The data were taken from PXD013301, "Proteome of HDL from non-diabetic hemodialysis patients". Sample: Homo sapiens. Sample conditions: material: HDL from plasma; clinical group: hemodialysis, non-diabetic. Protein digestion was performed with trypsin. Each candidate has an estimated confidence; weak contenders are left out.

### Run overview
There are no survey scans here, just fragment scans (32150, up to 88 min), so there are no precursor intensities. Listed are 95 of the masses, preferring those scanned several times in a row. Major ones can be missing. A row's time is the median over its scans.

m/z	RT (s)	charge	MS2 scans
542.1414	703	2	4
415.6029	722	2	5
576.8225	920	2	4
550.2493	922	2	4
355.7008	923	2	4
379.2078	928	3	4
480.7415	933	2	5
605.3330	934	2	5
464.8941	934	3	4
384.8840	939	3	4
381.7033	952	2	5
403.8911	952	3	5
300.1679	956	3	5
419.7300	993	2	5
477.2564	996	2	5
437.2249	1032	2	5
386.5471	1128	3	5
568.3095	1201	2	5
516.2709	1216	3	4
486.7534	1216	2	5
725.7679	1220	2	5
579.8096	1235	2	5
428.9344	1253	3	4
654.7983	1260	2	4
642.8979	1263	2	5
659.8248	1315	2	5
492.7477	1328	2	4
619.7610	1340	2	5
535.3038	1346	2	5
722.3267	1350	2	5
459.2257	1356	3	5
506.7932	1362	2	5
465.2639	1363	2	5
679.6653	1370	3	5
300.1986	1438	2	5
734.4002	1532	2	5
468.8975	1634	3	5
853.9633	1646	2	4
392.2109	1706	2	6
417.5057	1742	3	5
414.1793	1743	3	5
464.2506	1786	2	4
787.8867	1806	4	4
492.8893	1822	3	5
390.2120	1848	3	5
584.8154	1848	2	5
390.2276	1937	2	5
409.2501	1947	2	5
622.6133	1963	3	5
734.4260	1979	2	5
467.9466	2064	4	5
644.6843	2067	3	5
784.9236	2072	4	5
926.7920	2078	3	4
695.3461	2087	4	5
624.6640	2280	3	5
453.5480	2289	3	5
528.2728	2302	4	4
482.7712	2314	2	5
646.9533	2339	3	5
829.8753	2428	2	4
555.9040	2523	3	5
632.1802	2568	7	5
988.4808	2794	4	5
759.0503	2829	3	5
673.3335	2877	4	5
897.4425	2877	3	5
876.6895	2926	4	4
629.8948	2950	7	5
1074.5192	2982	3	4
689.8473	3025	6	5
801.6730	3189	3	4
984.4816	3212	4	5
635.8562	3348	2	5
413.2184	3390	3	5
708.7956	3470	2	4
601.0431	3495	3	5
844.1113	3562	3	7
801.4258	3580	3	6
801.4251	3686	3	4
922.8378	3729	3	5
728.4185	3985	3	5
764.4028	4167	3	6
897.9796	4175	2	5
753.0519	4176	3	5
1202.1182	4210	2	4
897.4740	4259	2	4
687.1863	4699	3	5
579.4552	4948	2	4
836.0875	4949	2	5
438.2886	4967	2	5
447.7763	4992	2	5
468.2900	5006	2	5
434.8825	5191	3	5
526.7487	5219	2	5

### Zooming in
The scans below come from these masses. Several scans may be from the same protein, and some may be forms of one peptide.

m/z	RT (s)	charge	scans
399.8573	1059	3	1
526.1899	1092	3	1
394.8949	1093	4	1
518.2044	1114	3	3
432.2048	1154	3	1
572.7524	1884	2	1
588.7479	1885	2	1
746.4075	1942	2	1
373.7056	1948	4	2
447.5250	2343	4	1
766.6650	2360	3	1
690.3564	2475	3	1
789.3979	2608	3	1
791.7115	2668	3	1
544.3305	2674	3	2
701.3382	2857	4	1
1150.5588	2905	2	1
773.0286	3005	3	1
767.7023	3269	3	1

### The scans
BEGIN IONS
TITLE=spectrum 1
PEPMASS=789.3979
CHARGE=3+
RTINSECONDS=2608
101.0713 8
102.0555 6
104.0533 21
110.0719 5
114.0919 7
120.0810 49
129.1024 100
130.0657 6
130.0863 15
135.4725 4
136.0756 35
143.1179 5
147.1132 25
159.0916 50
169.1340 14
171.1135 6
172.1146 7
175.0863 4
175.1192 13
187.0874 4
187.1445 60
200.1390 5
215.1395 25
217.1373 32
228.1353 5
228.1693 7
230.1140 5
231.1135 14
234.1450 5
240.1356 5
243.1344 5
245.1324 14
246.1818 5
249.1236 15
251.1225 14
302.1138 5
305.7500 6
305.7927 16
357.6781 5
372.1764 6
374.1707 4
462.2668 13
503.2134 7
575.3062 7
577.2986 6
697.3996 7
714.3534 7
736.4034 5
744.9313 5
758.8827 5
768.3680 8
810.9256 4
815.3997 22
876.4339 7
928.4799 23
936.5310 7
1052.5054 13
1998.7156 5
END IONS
Possible identities: {"MLEEIMKYEASILTHDSSIR": "90%"}
Ion assignments: 102.06: E immonium, 104.05: M immonium, 110.07: H immonium, 136.08: Y immonium, 175.12: y1, 217.14: a2, 245.13: b2, 357.68: y6²⁺, 372.18: LEE internal, 374.17: b3, 462.27: y4, 503.21: b4, 577.30: y5, 714.35: y6, 815.40: y7, 928.48: y8, 1052.51: y18-H2O²⁺

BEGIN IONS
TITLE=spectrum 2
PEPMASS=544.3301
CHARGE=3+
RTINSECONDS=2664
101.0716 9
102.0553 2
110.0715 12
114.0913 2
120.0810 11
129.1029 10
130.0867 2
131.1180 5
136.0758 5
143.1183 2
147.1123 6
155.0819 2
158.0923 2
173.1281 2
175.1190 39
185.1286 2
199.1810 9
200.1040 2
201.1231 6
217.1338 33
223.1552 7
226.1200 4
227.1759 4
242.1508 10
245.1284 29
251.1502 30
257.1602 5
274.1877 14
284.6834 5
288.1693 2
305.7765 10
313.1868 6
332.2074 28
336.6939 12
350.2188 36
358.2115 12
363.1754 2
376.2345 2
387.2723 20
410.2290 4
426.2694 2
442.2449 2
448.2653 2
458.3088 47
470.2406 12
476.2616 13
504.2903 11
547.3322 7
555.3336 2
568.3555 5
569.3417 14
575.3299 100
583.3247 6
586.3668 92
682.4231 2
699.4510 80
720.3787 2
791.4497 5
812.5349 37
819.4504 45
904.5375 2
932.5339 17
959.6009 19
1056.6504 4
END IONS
Possible identities: {"HLVPGAPFLLQALVR": "99%"}
Ion assignments: 101.07: Q immonium, 110.07: H immonium, 120.08: F immonium, 155.08: PG internal, 158.09: y1-NH3, 175.12: y1, 185.13: AL internal, 199.18: LL-CO internal, 200.10: QA internal, 217.13: PF-CO internal, 223.16: a2, 226.12: PGA internal, 227.18: LL internal, 242.15: LQ internal, 245.13: PF internal, 251.15: b2, 257.16: y2-NH3, 274.19: y2, 288.17: b6²⁺, 313.19: LQA internal, 332.21: b3-H2O, 336.69: b7²⁺, 350.22: b3, 358.21: PFL internal, 387.27: y3, 410.23: b8²⁺, 426.27: LLQA internal, 458.31: y4, 470.24: PGAPF internal, 504.29: b5, 547.33: a6, 569.34: y5-NH3, 575.33: b6, 583.32: PGAPFL internal, 586.37: y5, 682.42: y6-NH3, 699.45: y6, 812.53: y7, 819.45: b8, 904.54: a9, 932.53: b9, 959.60: y8, 1056.65: y9

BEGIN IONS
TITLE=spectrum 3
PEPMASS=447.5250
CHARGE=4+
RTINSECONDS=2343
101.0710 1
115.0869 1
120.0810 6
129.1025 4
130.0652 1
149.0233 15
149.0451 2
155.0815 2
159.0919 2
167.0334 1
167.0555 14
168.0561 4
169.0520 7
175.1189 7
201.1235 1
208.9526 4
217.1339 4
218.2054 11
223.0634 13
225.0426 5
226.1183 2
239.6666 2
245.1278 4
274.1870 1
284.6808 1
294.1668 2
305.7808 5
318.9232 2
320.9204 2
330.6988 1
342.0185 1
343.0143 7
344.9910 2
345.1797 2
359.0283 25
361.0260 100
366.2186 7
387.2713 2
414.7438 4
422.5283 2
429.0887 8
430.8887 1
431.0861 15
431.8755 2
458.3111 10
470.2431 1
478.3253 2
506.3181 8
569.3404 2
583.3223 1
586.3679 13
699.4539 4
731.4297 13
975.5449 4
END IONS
Against scan 2, this peptide measures about 156.10 Da heavier. The peaks in common include that scan's y1, y2, y3, y4, y5 and y6. Shifted by that mass, divided by the ion's charge: that scan's b3 to 506.32 (b4 here), b6 to 731.43 (b7 here), b6²⁺ to 366.22 (b7²⁺ here), b7²⁺ to 414.74 (b8²⁺ here), b8 to 975.54 (b9 here).
Possible identities: {"RHLVPGAPFLLQALVR": "99%"}
Ion assignments: 101.07: Q immonium, 120.08: F immonium, 175.12: y1, 226.12: PGA internal, 274.19: y2, 294.17: b2, 330.70: b6²⁺, 366.22: b7²⁺, 387.27: y3, 414.74: b8²⁺, 458.31: y4, 478.33: a4, 506.32: b4, 569.34: y5-NH3, 583.32: PGAPFL internal, 586.37: y5, 699.45: y6, 731.43: b7, 975.54: b9

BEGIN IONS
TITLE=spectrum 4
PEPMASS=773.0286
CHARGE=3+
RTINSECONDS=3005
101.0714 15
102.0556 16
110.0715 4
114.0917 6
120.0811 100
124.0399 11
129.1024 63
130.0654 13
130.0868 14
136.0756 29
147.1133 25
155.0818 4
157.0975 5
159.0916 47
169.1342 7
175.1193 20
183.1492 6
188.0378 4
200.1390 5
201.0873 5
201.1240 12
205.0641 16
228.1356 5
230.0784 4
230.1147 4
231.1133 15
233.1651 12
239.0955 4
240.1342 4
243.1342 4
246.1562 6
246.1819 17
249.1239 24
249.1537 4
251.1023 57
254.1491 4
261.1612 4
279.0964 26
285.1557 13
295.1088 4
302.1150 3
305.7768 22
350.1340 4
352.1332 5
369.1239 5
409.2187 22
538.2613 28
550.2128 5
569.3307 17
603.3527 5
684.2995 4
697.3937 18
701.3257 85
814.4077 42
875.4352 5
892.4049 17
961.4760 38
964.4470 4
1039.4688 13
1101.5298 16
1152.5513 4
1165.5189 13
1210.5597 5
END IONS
Possible identities: {"N(+0.98)YAEAKDVFLGM(+15.99)FLYEYAR": "90%"}
Ion assignments: 102.06: E immonium, 120.08: F immonium, 136.08: Y immonium, 175.12: y1, 200.14: AK internal, 201.09: AE internal, 205.06: GM(+15.99) internal, 233.17: FL-CO internal, 246.16: y2, 251.10: a2, 261.16: FL internal, 279.10: b2, 295.11: M(+15.99)F internal, 350.13: b3, 352.13: GM(+15.99)F internal, 409.22: y3, 538.26: y4, 550.21: b5, 684.30: y5-NH3, 701.33: y5, 814.41: y6, 875.44: y14-H2O²⁺, 892.40: b8, 961.48: y7, 1039.47: b9, 1101.53: y18²⁺, 1152.55: b10, 1165.52: y9

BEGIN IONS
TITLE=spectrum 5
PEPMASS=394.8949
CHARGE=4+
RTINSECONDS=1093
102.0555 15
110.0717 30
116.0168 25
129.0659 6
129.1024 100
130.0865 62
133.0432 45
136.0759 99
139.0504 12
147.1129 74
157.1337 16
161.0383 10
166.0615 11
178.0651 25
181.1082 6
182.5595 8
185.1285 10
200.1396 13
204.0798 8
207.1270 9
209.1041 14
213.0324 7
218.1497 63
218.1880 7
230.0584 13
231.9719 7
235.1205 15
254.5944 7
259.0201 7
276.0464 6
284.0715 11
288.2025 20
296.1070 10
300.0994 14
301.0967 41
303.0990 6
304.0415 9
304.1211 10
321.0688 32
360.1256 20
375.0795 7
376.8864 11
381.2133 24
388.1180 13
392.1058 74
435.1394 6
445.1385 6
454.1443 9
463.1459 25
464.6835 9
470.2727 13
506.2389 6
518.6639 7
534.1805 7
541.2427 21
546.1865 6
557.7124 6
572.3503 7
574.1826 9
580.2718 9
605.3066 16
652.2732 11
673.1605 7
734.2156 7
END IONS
Possible identities: {"C(+57.02)C(+57.02)AAADPHEC(+57.02)YAK and an aluminium ion in place of three protons (+23.958 Da), position not fixed by the fragments": "90%"}
Ion assignments: 102.06: E immonium, 110.07: H immonium, 129.10: y1-H2O, 130.09: y1-NH3, 133.04: a1, 136.08: Y immonium, 147.11: y1, 200.14: y2-H2O, 218.15: y2, 235.12: PH internal, 321.07: b2, 381.21: y3, 392.11: b3, 445.14: AD(+23.96)PH internal, 454.14: b8²⁺, 463.15: b4, 518.66: b9²⁺, 534.18: b5, 541.24: y4, 557.71: y9²⁺, 652.27: y5-H2O, 673.16: b6

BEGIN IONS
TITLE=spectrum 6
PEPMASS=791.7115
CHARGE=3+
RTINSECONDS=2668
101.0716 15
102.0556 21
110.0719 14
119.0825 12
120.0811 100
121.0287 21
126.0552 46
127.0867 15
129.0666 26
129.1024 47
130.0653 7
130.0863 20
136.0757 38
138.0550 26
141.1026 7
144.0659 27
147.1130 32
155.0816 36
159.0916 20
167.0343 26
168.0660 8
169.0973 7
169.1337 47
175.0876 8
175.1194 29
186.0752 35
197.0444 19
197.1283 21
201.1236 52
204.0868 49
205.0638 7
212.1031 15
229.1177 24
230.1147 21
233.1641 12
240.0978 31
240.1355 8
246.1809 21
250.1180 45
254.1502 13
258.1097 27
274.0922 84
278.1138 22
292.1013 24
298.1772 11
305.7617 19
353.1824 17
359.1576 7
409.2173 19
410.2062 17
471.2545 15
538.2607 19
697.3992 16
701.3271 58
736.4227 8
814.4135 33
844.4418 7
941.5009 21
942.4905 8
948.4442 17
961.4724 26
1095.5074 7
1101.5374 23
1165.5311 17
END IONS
Possible identities: {"NYAEAK(+57.02)DVFLGM(+15.99)FLYEYAR": "30%", "NYAE(+57.02)AKDVFLGM(+15.99)FLYEYAR": "20%", "NYAEAKD(+57.02)VFLGM(+15.99)FLYEYAR": "15%", "(+57.02)-NYAEAKDVFLGM(+15.99)FLYEYAR": "5%", "another sequence or form": "30%"}
These differ only in where the modification sits.
Ion assignments for the first candidate: 102.06: E immonium, 120.08: F immonium, 136.08: Y immonium, 175.12: y1, 250.12: a2, 278.11: b2, 359.16: b6-NH3²⁺, 409.22: y3, 471.25: AK(+57.02)DV internal, 538.26: y4, 701.33: y5, 814.41: y6, 948.44: b8, 961.47: y7, 1095.51: b9, 1101.54: y9-CH4SO, 1165.53: y9

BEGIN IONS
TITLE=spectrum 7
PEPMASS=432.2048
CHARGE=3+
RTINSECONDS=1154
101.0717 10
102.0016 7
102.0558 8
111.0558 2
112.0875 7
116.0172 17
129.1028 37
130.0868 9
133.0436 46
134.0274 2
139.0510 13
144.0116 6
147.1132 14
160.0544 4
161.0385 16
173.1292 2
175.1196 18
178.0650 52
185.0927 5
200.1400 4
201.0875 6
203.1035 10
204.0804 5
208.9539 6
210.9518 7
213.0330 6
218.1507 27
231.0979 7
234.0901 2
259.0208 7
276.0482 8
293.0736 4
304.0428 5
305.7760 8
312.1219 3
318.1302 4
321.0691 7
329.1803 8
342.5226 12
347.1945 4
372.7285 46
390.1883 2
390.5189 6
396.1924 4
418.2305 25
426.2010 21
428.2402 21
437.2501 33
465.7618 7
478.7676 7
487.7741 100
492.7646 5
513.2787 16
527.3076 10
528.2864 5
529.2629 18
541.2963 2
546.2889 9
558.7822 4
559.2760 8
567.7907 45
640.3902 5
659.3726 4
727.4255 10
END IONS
Possible identities: {"C(+57.02)C(+57.02)TESLVNRR": "99%"}
Ion assignments: 102.06: E immonium, 112.09: R-NH3 immonium, 133.04: a1, 175.12: y1, 203.10: TE-CO internal, 231.10: TE internal, 293.07: a2, 318.13: TES internal, 321.07: b2, 372.73: y6²⁺, 426.20: precursor-H2O³⁺, 428.24: y3-NH3, 437.25: y7²⁺, 478.77: y8-H2O²⁺, 487.77: y8²⁺, 527.31: y4-NH3, 558.78: y9-H2O²⁺, 559.28: y9-NH3²⁺, 567.79: y9²⁺, 640.39: y5-NH3, 727.43: y6-NH3

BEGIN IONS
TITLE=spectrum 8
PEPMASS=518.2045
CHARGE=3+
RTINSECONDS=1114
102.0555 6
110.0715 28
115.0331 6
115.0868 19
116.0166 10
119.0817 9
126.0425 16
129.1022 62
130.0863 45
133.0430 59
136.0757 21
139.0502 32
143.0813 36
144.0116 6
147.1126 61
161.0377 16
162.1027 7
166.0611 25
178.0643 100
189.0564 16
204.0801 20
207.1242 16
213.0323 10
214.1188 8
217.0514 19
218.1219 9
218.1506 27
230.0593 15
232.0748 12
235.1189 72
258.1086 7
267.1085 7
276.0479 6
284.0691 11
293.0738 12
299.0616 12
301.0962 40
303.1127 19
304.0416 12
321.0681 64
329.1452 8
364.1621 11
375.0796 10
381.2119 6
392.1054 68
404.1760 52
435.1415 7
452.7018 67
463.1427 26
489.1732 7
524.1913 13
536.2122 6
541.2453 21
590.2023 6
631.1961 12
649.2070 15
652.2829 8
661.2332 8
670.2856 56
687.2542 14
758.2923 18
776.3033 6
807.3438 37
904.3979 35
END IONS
Relative to scan 5, this peptide measures about 23.96 Da lighter. Recurring here: scan 5's b2, b3, b4, y1, y2, y3 and y4. Shifted by that mass: scan 5's b6 to 649.21.
Possible identities: {"C(+57.02)C(+57.02)AAADPHEC(+57.02)YAK": "99%"}
Ion assignments: 102.06: E immonium, 110.07: H immonium, 115.09: AA-CO internal, 129.10: y1-H2O, 130.09: y1-NH3, 133.04: a1, 136.08: Y immonium, 143.08: AA internal, 147.11: y1, 204.08: C(+57.02)A-CO internal, 207.12: PH-CO internal, 214.12: AAA internal, 218.15: y2, 232.07: C(+57.02)A internal, 235.12: PH internal, 258.11: AAD internal, 267.11: HE internal, 293.07: a2, 303.11: C(+57.02)AA internal, 321.07: b2, 329.15: AAAD internal, 364.16: PHE internal, 381.21: y3, 392.11: b3, 404.18: y6²⁺, 452.70: y7²⁺, 463.14: b4, 524.19: PHEC(+57.02) internal, 541.25: y4, 590.20: HEC(+57.02)Y internal, 631.20: b6-H2O, 649.21: b6, 670.29: y5, 687.25: PHEC(+57.02)Y internal, 758.29: PHEC(+57.02)YA internal, 807.34: y6, 904.40: y7

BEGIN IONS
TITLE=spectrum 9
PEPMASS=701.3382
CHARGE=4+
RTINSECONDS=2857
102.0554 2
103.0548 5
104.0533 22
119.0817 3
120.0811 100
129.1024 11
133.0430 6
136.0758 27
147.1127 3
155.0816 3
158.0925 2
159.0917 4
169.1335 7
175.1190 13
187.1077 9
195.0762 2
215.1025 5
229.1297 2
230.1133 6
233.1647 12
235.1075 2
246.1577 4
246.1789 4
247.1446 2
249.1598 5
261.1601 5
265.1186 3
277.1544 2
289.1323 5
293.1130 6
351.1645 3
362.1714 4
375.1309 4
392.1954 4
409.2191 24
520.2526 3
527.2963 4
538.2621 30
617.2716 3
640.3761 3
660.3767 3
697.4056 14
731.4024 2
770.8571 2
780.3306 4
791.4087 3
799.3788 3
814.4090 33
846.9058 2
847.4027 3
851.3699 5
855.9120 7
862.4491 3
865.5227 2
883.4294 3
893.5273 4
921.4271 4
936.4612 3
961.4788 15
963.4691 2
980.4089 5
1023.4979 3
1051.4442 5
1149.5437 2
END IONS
Relative to scan 4, this peptide measures about 485.26 Da heavier. The peaks in common include that scan's y1, y2, y3, y4, y6 and y7.
Possible identities: {"DVC(+57.02)KNYAEAKDVFLGMFLYEYAR": "99%"}
Ion assignments: 102.06: E immonium, 104.05: M immonium, 120.08: F immonium, 133.04: C(cam) immonium, 136.08: Y immonium, 158.09: y1-NH3, 175.12: y1, 187.11: a2, 215.10: b2, 229.13: y2-NH3, 233.16: FL-CO internal, 235.11: YA internal, 246.16: y2, 247.14: VF internal, 249.16: LY-CO internal, 261.16: FL internal, 265.12: YE-CO internal, 277.15: LY internal, 289.13: C(+57.02)K internal, 293.11: YE internal, 351.16: y5²⁺, 362.17: DVF internal, 375.13: b3, 392.20: y3-NH3, 409.22: y3, 520.25: y4-H2O, 538.26: y4, 617.27: b5, 770.86: b13²⁺, 780.33: b6, 814.41: y6, 846.91: b15-H2O²⁺, 847.40: b15-NH3²⁺, 851.37: b7, 855.91: b15²⁺, 921.43: b16²⁺, 961.48: y7, 980.41: b8, 1051.44: b9, 1149.54: y9

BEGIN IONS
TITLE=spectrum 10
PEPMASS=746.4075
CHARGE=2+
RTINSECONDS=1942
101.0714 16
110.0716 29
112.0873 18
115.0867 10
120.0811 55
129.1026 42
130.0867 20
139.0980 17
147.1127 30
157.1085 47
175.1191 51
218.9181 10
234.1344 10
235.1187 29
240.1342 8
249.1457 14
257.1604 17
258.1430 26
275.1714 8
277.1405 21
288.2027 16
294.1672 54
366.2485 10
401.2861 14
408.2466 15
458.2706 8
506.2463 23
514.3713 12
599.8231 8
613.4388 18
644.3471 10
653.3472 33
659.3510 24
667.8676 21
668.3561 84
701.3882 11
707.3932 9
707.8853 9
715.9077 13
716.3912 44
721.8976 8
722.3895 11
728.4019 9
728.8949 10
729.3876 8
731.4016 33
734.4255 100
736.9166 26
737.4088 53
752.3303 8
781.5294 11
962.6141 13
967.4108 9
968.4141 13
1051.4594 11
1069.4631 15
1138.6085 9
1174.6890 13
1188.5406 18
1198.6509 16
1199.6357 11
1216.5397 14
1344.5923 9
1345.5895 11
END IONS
Possible identities: {"RHPDYSVVLLLR + an aluminium ion in place of three protons (+23.958 Da) (site open)": "90%"}
Ion assignments: 110.07: H immonium, 112.09: R-NH3 immonium, 157.11: y1-H2O, 175.12: y1, 277.14: b2-NH3, 288.20: y2, 294.17: b2, 401.29: y3, 514.37: y4, 599.82: y10²⁺, 613.44: y5, 659.35: b11²⁺, 668.36: y11²⁺, 737.41: precursor-H2O²⁺, 781.53: y7-H2O, 962.61: y8, 1198.65: y10

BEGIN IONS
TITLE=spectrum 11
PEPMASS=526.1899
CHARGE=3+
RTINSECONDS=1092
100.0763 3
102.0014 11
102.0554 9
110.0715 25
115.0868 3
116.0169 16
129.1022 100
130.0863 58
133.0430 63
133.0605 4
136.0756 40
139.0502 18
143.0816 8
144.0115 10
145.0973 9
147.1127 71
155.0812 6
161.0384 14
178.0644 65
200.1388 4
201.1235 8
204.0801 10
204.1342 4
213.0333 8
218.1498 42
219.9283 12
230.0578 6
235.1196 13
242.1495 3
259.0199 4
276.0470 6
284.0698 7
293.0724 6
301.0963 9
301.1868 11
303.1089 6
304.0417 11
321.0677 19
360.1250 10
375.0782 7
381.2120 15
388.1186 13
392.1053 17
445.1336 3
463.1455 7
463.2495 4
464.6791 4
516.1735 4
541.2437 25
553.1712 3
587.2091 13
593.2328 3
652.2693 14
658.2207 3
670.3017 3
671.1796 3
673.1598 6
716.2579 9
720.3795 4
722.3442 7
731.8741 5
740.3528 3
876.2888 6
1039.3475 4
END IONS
Same neutral mass as scan 5, at another charge and at about the same time. A modification may sit on another residue here, which would move the fragments between the two sites. Shared peaks include scan 5's b2, b3, b4, y1, y2, y3 and y4.
Possible identities: {"C(+57.02)C(+57.02)AAADPHEC(+57.02)YAK with an aluminium ion in place of three protons (+23.958 Da); the site is not settled": "90%"}
Ion assignments: 110.07: H immonium, 115.09: AA-CO internal, 129.10: y1-H2O, 130.09: y1-NH3, 133.04: a1, 136.08: Y immonium, 143.08: AA internal, 147.11: y1, 200.14: y2-H2O, 201.12: y2-NH3, 218.15: y2, 235.12: PH internal, 293.07: a2, 321.07: b2, 381.21: y3, 388.12: PHE(+23.96) internal, 392.11: b3, 445.13: b4-H2O, 463.15: b4, 464.68: y7²⁺, 516.17: b5-H2O, 541.24: y4, 593.23: y10²⁺

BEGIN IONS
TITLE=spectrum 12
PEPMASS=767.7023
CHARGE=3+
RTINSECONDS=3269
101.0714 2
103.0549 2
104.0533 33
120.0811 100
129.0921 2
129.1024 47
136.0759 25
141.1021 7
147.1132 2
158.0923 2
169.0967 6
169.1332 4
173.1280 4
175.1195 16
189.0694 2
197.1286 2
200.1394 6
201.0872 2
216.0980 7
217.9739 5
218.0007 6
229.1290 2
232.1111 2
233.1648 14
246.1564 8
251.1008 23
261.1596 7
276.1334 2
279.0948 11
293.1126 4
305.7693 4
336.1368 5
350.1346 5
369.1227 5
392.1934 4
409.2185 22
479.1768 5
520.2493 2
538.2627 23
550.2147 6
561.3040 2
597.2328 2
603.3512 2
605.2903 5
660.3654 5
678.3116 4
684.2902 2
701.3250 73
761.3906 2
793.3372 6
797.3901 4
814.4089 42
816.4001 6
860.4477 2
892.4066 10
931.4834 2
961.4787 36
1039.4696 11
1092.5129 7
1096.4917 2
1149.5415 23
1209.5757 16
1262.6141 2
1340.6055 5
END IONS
Against scan 4, this peptide measures about 15.98 Da lighter. Shared peaks include scan 4's b9, y1, y2, y3, y4, y5, y6 and y7. Shifted by that mass: that scan's y9 to 1149.54.
Possible identities: {"N(+0.98)YAEAKDVFLGMFLYEYAR": "99%"}
Ion assignments: 104.05: M immonium, 120.08: F immonium, 136.08: Y immonium, 158.09: y1-NH3, 175.12: y1, 189.07: GM internal, 200.14: AK internal, 201.09: AE internal, 229.13: y2-NH3, 233.16: FL-CO internal, 246.16: y2, 251.10: a2, 261.16: FL internal, 279.09: b2, 293.11: YE internal, 336.14: GMF internal, 350.13: b3, 392.19: y3-NH3, 409.22: y3, 479.18: b4, 520.25: y4-H2O, 538.26: y4, 550.21: b5, 605.29: b11²⁺, 678.31: b6, 684.29: y5-NH3, 701.33: y5, 793.34: b7, 797.39: y6-NH3, 814.41: y6, 892.41: b8, 961.48: y7, 1039.47: b9, 1092.51: y8, 1149.54: y9, 1209.58: b11, 1262.61: y10, 1340.61: b12

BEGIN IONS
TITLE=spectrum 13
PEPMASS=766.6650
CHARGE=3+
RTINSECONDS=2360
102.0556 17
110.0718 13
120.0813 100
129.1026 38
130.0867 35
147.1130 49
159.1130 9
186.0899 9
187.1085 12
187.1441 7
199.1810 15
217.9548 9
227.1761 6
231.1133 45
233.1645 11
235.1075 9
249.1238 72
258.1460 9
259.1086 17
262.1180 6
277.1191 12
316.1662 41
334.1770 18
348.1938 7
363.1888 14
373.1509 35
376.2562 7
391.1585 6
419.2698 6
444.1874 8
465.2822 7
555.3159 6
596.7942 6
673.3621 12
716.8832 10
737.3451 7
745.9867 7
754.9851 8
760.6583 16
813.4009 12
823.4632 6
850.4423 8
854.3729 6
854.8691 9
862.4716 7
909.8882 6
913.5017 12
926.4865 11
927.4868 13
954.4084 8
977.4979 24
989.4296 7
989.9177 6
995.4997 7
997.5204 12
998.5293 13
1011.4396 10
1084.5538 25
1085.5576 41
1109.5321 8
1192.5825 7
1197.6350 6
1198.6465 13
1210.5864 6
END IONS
Possible identities: {"EFNAETFTFHADIC(+57.02)TLSEK with a potassium ion in place of a proton (+37.956 Da) (unlocalised)": "40%", "another sequence or form": "60%"}
Ion assignments: 102.06: a1, 110.07: H immonium, 120.08: F immonium, 129.10: y1-H2O, 130.09: y1-NH3, 147.11: y1, 249.12: a2, 258.15: y2-H2O, 259.11: b2-H2O, 262.12: FN internal, 277.12: b2, 363.19: y3, 373.15: b3-H2O, 391.16: b3, 444.19: b4-H2O, 737.35: y6, 760.66: precursor-H2O³⁺, 850.44: y7, 854.37: y14²⁺, 854.87: y14²⁺ 13C, 909.89: y15-H2O²⁺, 954.41: y16²⁺, 1011.44: y17²⁺

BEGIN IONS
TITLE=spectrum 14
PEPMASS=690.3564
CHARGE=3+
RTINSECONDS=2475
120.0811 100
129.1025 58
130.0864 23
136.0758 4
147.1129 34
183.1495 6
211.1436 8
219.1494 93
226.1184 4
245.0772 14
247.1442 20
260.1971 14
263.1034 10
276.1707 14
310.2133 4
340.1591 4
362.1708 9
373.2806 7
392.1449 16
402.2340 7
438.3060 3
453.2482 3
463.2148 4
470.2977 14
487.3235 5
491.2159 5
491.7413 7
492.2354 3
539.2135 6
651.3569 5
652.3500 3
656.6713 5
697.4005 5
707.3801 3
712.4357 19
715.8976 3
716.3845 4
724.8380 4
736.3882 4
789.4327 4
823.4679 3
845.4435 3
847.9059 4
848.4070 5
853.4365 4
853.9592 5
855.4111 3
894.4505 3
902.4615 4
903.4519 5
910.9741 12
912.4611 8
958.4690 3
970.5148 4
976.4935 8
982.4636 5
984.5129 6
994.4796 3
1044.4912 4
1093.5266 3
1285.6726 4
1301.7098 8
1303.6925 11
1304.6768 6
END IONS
Possible identities: {"VFDEFKPLVEEPQNLIK and an aluminium ion in place of three protons (+23.958 Da), position not fixed by the fragments": "90%"}
Ion assignments: 120.08: F immonium, 129.10: y1-H2O, 130.09: y1-NH3, 147.11: y1, 183.15: PL-CO internal, 211.14: PL internal, 219.15: a2, 226.12: PQ internal, 245.08: DE internal, 247.14: b2, 260.20: y2, 263.10: FD internal, 276.17: FK internal, 310.21: PLV internal, 340.16: PQN internal, 362.17: b3, 373.28: y3, 392.14: FDE internal, 438.31: KPLV internal, 453.25: PQNL internal, 470.30: y4-NH3, 487.32: y4, 491.22: b4, 539.21: FDEF internal, 652.35: y11²⁺, 712.44: y6, 845.44: y14-H2O²⁺, 848.41: y7-NH3, 903.45: y15-NH3²⁺, 976.49: y16-H2O²⁺, 994.48: y8, 1285.67: y11-H2O, 1303.69: y11

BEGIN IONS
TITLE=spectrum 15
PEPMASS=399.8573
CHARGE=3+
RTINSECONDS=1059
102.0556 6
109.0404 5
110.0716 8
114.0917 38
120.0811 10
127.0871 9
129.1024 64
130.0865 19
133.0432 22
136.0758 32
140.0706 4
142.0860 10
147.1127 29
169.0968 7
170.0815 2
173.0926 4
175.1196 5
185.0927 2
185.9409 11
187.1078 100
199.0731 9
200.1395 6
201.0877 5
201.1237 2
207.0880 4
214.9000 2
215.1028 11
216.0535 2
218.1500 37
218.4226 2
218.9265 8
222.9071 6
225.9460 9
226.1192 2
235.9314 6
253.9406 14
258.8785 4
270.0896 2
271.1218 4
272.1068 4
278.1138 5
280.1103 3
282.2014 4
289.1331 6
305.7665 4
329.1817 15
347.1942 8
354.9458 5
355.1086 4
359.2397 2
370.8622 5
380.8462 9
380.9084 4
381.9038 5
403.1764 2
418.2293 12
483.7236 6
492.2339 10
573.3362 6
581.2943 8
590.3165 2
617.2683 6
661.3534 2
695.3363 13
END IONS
Possible identities: {"DVC(+57.02)KNYAEAK": "99%"}
Ion assignments: 102.06: E immonium, 129.10: y1-H2O, 130.09: y1-NH3, 133.04: C(cam) immonium, 136.08: Y immonium, 147.11: y1, 173.09: AE-CO internal, 187.11: a2, 200.14: y2-H2O, 201.09: AE internal, 201.12: y2-NH3, 215.10: b2, 218.15: y2, 278.11: NY internal, 289.13: C(+57.02)K internal, 329.18: y3-H2O, 347.19: y3, 403.18: C(+57.02)KN internal, 418.23: y4, 483.72: y8-NH3²⁺, 492.23: y8²⁺, 581.29: y5, 617.27: b5, 695.34: y6

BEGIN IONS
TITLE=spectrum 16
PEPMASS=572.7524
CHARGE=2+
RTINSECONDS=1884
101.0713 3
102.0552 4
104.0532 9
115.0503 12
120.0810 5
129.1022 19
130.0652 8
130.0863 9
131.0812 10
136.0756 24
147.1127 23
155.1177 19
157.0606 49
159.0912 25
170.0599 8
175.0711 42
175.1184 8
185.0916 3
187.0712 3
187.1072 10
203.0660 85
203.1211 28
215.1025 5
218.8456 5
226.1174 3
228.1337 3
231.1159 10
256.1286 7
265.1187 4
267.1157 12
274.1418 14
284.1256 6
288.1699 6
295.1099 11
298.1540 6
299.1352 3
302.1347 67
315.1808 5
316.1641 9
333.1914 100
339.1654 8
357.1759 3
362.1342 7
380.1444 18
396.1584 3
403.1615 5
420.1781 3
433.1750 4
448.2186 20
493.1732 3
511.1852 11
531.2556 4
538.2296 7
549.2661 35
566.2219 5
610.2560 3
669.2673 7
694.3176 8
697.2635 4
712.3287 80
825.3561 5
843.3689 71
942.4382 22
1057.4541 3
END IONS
Possible identities: {"SDVMYTDWK": "99%"}
Ion assignments: 104.05: M immonium, 129.10: y1-H2O, 130.09: y1-NH3, 136.08: Y immonium, 147.11: y1, 159.09: W immonium, 175.07: a2, 187.11: DV-CO internal, 203.07: b2, 203.12: VM-CO internal, 215.10: DV internal, 231.12: VM internal, 265.12: YT internal, 267.12: MY-CO internal, 274.14: a3, 284.13: b3-H2O, 295.11: MY internal, 302.13: b3, 315.18: y2-H2O, 316.16: y2-NH3, 333.19: y2, 362.13: YTD-H2O internal, 380.14: YTD internal, 396.16: MYT internal, 403.16: TDW internal, 433.18: b4, 448.22: y3, 511.19: MYTD internal, 531.26: y4-H2O, 549.27: y4, 566.22: YTDW internal, 694.32: y5-H2O, 712.33: y5, 825.36: y6-H2O, 843.37: y6, 942.44: y7

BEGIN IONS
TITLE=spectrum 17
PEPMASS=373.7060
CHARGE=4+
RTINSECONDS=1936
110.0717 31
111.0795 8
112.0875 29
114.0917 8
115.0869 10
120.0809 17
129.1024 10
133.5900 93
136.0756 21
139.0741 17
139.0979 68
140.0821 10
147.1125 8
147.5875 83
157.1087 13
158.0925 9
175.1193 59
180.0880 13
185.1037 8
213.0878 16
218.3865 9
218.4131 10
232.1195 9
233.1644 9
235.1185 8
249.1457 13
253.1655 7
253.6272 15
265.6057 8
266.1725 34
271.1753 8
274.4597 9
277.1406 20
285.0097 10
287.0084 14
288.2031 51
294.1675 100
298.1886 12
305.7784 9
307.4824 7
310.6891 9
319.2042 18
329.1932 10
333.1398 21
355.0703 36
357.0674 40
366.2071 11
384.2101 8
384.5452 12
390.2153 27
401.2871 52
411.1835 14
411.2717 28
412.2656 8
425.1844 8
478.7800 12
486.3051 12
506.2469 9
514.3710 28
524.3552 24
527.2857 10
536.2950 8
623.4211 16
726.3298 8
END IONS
The same neutral mass and time as scan 10, whose b2, y2, y3 and y4 are here too. So it is probably the same peptide, though this scan can't settle it alone.
Possible identities: not identified

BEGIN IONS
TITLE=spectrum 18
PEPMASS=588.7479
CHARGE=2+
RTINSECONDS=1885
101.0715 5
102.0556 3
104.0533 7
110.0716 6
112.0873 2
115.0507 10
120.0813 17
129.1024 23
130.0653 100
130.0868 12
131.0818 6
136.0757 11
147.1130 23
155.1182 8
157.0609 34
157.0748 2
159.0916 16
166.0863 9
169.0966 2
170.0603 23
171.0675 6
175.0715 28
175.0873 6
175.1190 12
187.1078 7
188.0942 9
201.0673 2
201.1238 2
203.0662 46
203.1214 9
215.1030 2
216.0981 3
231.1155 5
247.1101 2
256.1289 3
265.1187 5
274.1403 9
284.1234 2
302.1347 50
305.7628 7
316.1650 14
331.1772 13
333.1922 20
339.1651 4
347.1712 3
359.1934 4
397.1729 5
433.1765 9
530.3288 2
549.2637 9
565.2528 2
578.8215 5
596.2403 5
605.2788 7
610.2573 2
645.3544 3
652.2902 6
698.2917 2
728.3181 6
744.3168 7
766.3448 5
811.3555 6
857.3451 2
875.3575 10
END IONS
Possible identities: no confident match

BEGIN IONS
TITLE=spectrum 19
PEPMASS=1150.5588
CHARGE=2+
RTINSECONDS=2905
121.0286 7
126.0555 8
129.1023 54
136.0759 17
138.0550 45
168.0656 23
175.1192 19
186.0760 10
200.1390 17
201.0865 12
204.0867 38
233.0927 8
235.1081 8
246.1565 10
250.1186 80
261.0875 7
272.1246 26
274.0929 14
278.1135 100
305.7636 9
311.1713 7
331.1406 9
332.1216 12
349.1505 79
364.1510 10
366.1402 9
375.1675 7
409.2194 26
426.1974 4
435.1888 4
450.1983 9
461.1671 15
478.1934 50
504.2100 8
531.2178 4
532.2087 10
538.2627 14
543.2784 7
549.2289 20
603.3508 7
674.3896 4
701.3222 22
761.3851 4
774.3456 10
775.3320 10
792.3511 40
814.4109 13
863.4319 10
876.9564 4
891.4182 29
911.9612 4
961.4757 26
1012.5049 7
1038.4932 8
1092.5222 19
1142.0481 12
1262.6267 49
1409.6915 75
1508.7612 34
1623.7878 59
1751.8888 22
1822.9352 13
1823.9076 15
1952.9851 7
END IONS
Compared with scan 12, the neutral mass is about 0.98 Da lighter. Recurring here: that scan's y2, y3, y4, y5, y6, y7, y8 and y10. Shifted by that mass: scan 12's b2 to 278.11, b3 to 349.15, b4 to 478.19, b5 to 549.23, b7 to 792.35.
Possible identities: {"NYAEAKDVFLGMFLYEYAR": "99%"}
Ion assignments: 136.08: Y immonium, 175.12: y1, 200.14: AK internal, 201.09: AE internal, 235.11: YA internal, 246.16: y2, 250.12: a2, 261.09: b2-NH3, 272.12: AEA internal, 278.11: b2, 331.14: b3-H2O, 332.12: b3-NH3, 349.15: b3, 364.15: YAE internal, 409.22: y3, 435.19: YAEA internal, 450.20: a4, 461.17: b4-NH3, 478.19: b4, 531.22: b5-H2O, 532.21: b5-NH3, 538.26: y4, 549.23: b5, 701.32: y5, 774.35: b7-H2O, 775.33: b7-NH3, 792.35: b7, 814.41: y6, 863.43: a8, 891.42: b8, 911.96: y15²⁺, 961.48: y7, 1038.49: b9, 1092.52: y8, 1142.05: precursor-NH3²⁺, 1262.63: y10, 1409.69: y11, 1508.76: y12, 1623.79: y13, 1751.89: y14, 1822.94: y15

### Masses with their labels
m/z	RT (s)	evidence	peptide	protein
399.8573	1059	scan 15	DVC(+57.02)KNYAEAK	ALB
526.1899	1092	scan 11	C(+57.02)C(+57.02)AAADPHEC(+57.02)YAK, carrying an aluminium ion in place of three protons (+23.958 Da) at an undetermined site	ALB
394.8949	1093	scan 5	C(+57.02)C(+57.02)AAADPHEC(+57.02)YAK plus an aluminium ion in place of three protons (+23.958 Da), site not determined	ALB
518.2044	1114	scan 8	C(+57.02)C(+57.02)AAADPHEC(+57.02)YAK	ALB
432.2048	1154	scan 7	C(+57.02)C(+57.02)TESLVNRR	ALB
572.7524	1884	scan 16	SDVMYTDWK	ORM2
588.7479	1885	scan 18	unassigned	-
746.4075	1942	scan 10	RHPDYSVVLLLR and an aluminium ion in place of three protons (+23.958 Da), position not fixed by the fragments	ALB
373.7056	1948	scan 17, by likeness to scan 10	RHPDYSVVLLLR, carrying an aluminium ion in place of three protons (+23.958 Da) at an undetermined site	ALB
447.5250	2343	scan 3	RHLVPGAPFLLQALVR	C4B (or a close relative)
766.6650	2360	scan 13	EFNAETFTFHADIC(+57.02)TLSEK + a potassium ion in place of a proton (+37.956 Da) (site open) (only a guess)	ALB, if the peptide is right
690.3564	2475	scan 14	VFDEFKPLVEEPQNLIK + an aluminium ion in place of three protons (+23.958 Da) (site open)	ALB
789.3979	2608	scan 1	MLEEIMKYEASILTHDSSIR	FGG
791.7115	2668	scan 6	NYAEAK(+57.02)DVFLGM(+15.99)FLYEYAR (only a guess)	ALB, if the peptide is right
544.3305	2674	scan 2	HLVPGAPFLLQALVR	C4B (or a close relative)
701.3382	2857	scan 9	DVC(+57.02)KNYAEAKDVFLGMFLYEYAR	ALB
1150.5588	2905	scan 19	NYAEAKDVFLGMFLYEYAR	ALB
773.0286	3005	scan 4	N(+0.98)YAEAKDVFLGM(+15.99)FLYEYAR	ALB
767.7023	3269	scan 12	N(+0.98)YAEAKDVFLGMFLYEYAR	ALB

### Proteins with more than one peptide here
- Scans 2 and 3: 2 peptides of Complement C4-B (C4B, P0C0L5). These scans cover residues 376-391 of its 1744 residues. Each could also come from a close relative.
- Scans 4, 5, 7, 8, 9, 10, 11, 12, 14, 15 and 19: 7 peptides of Albumin (ALB, P02768). These scans cover residues 338-372, 384-413 and 500-509 of its 609 residues. Scans 6 and 13 may belong here too.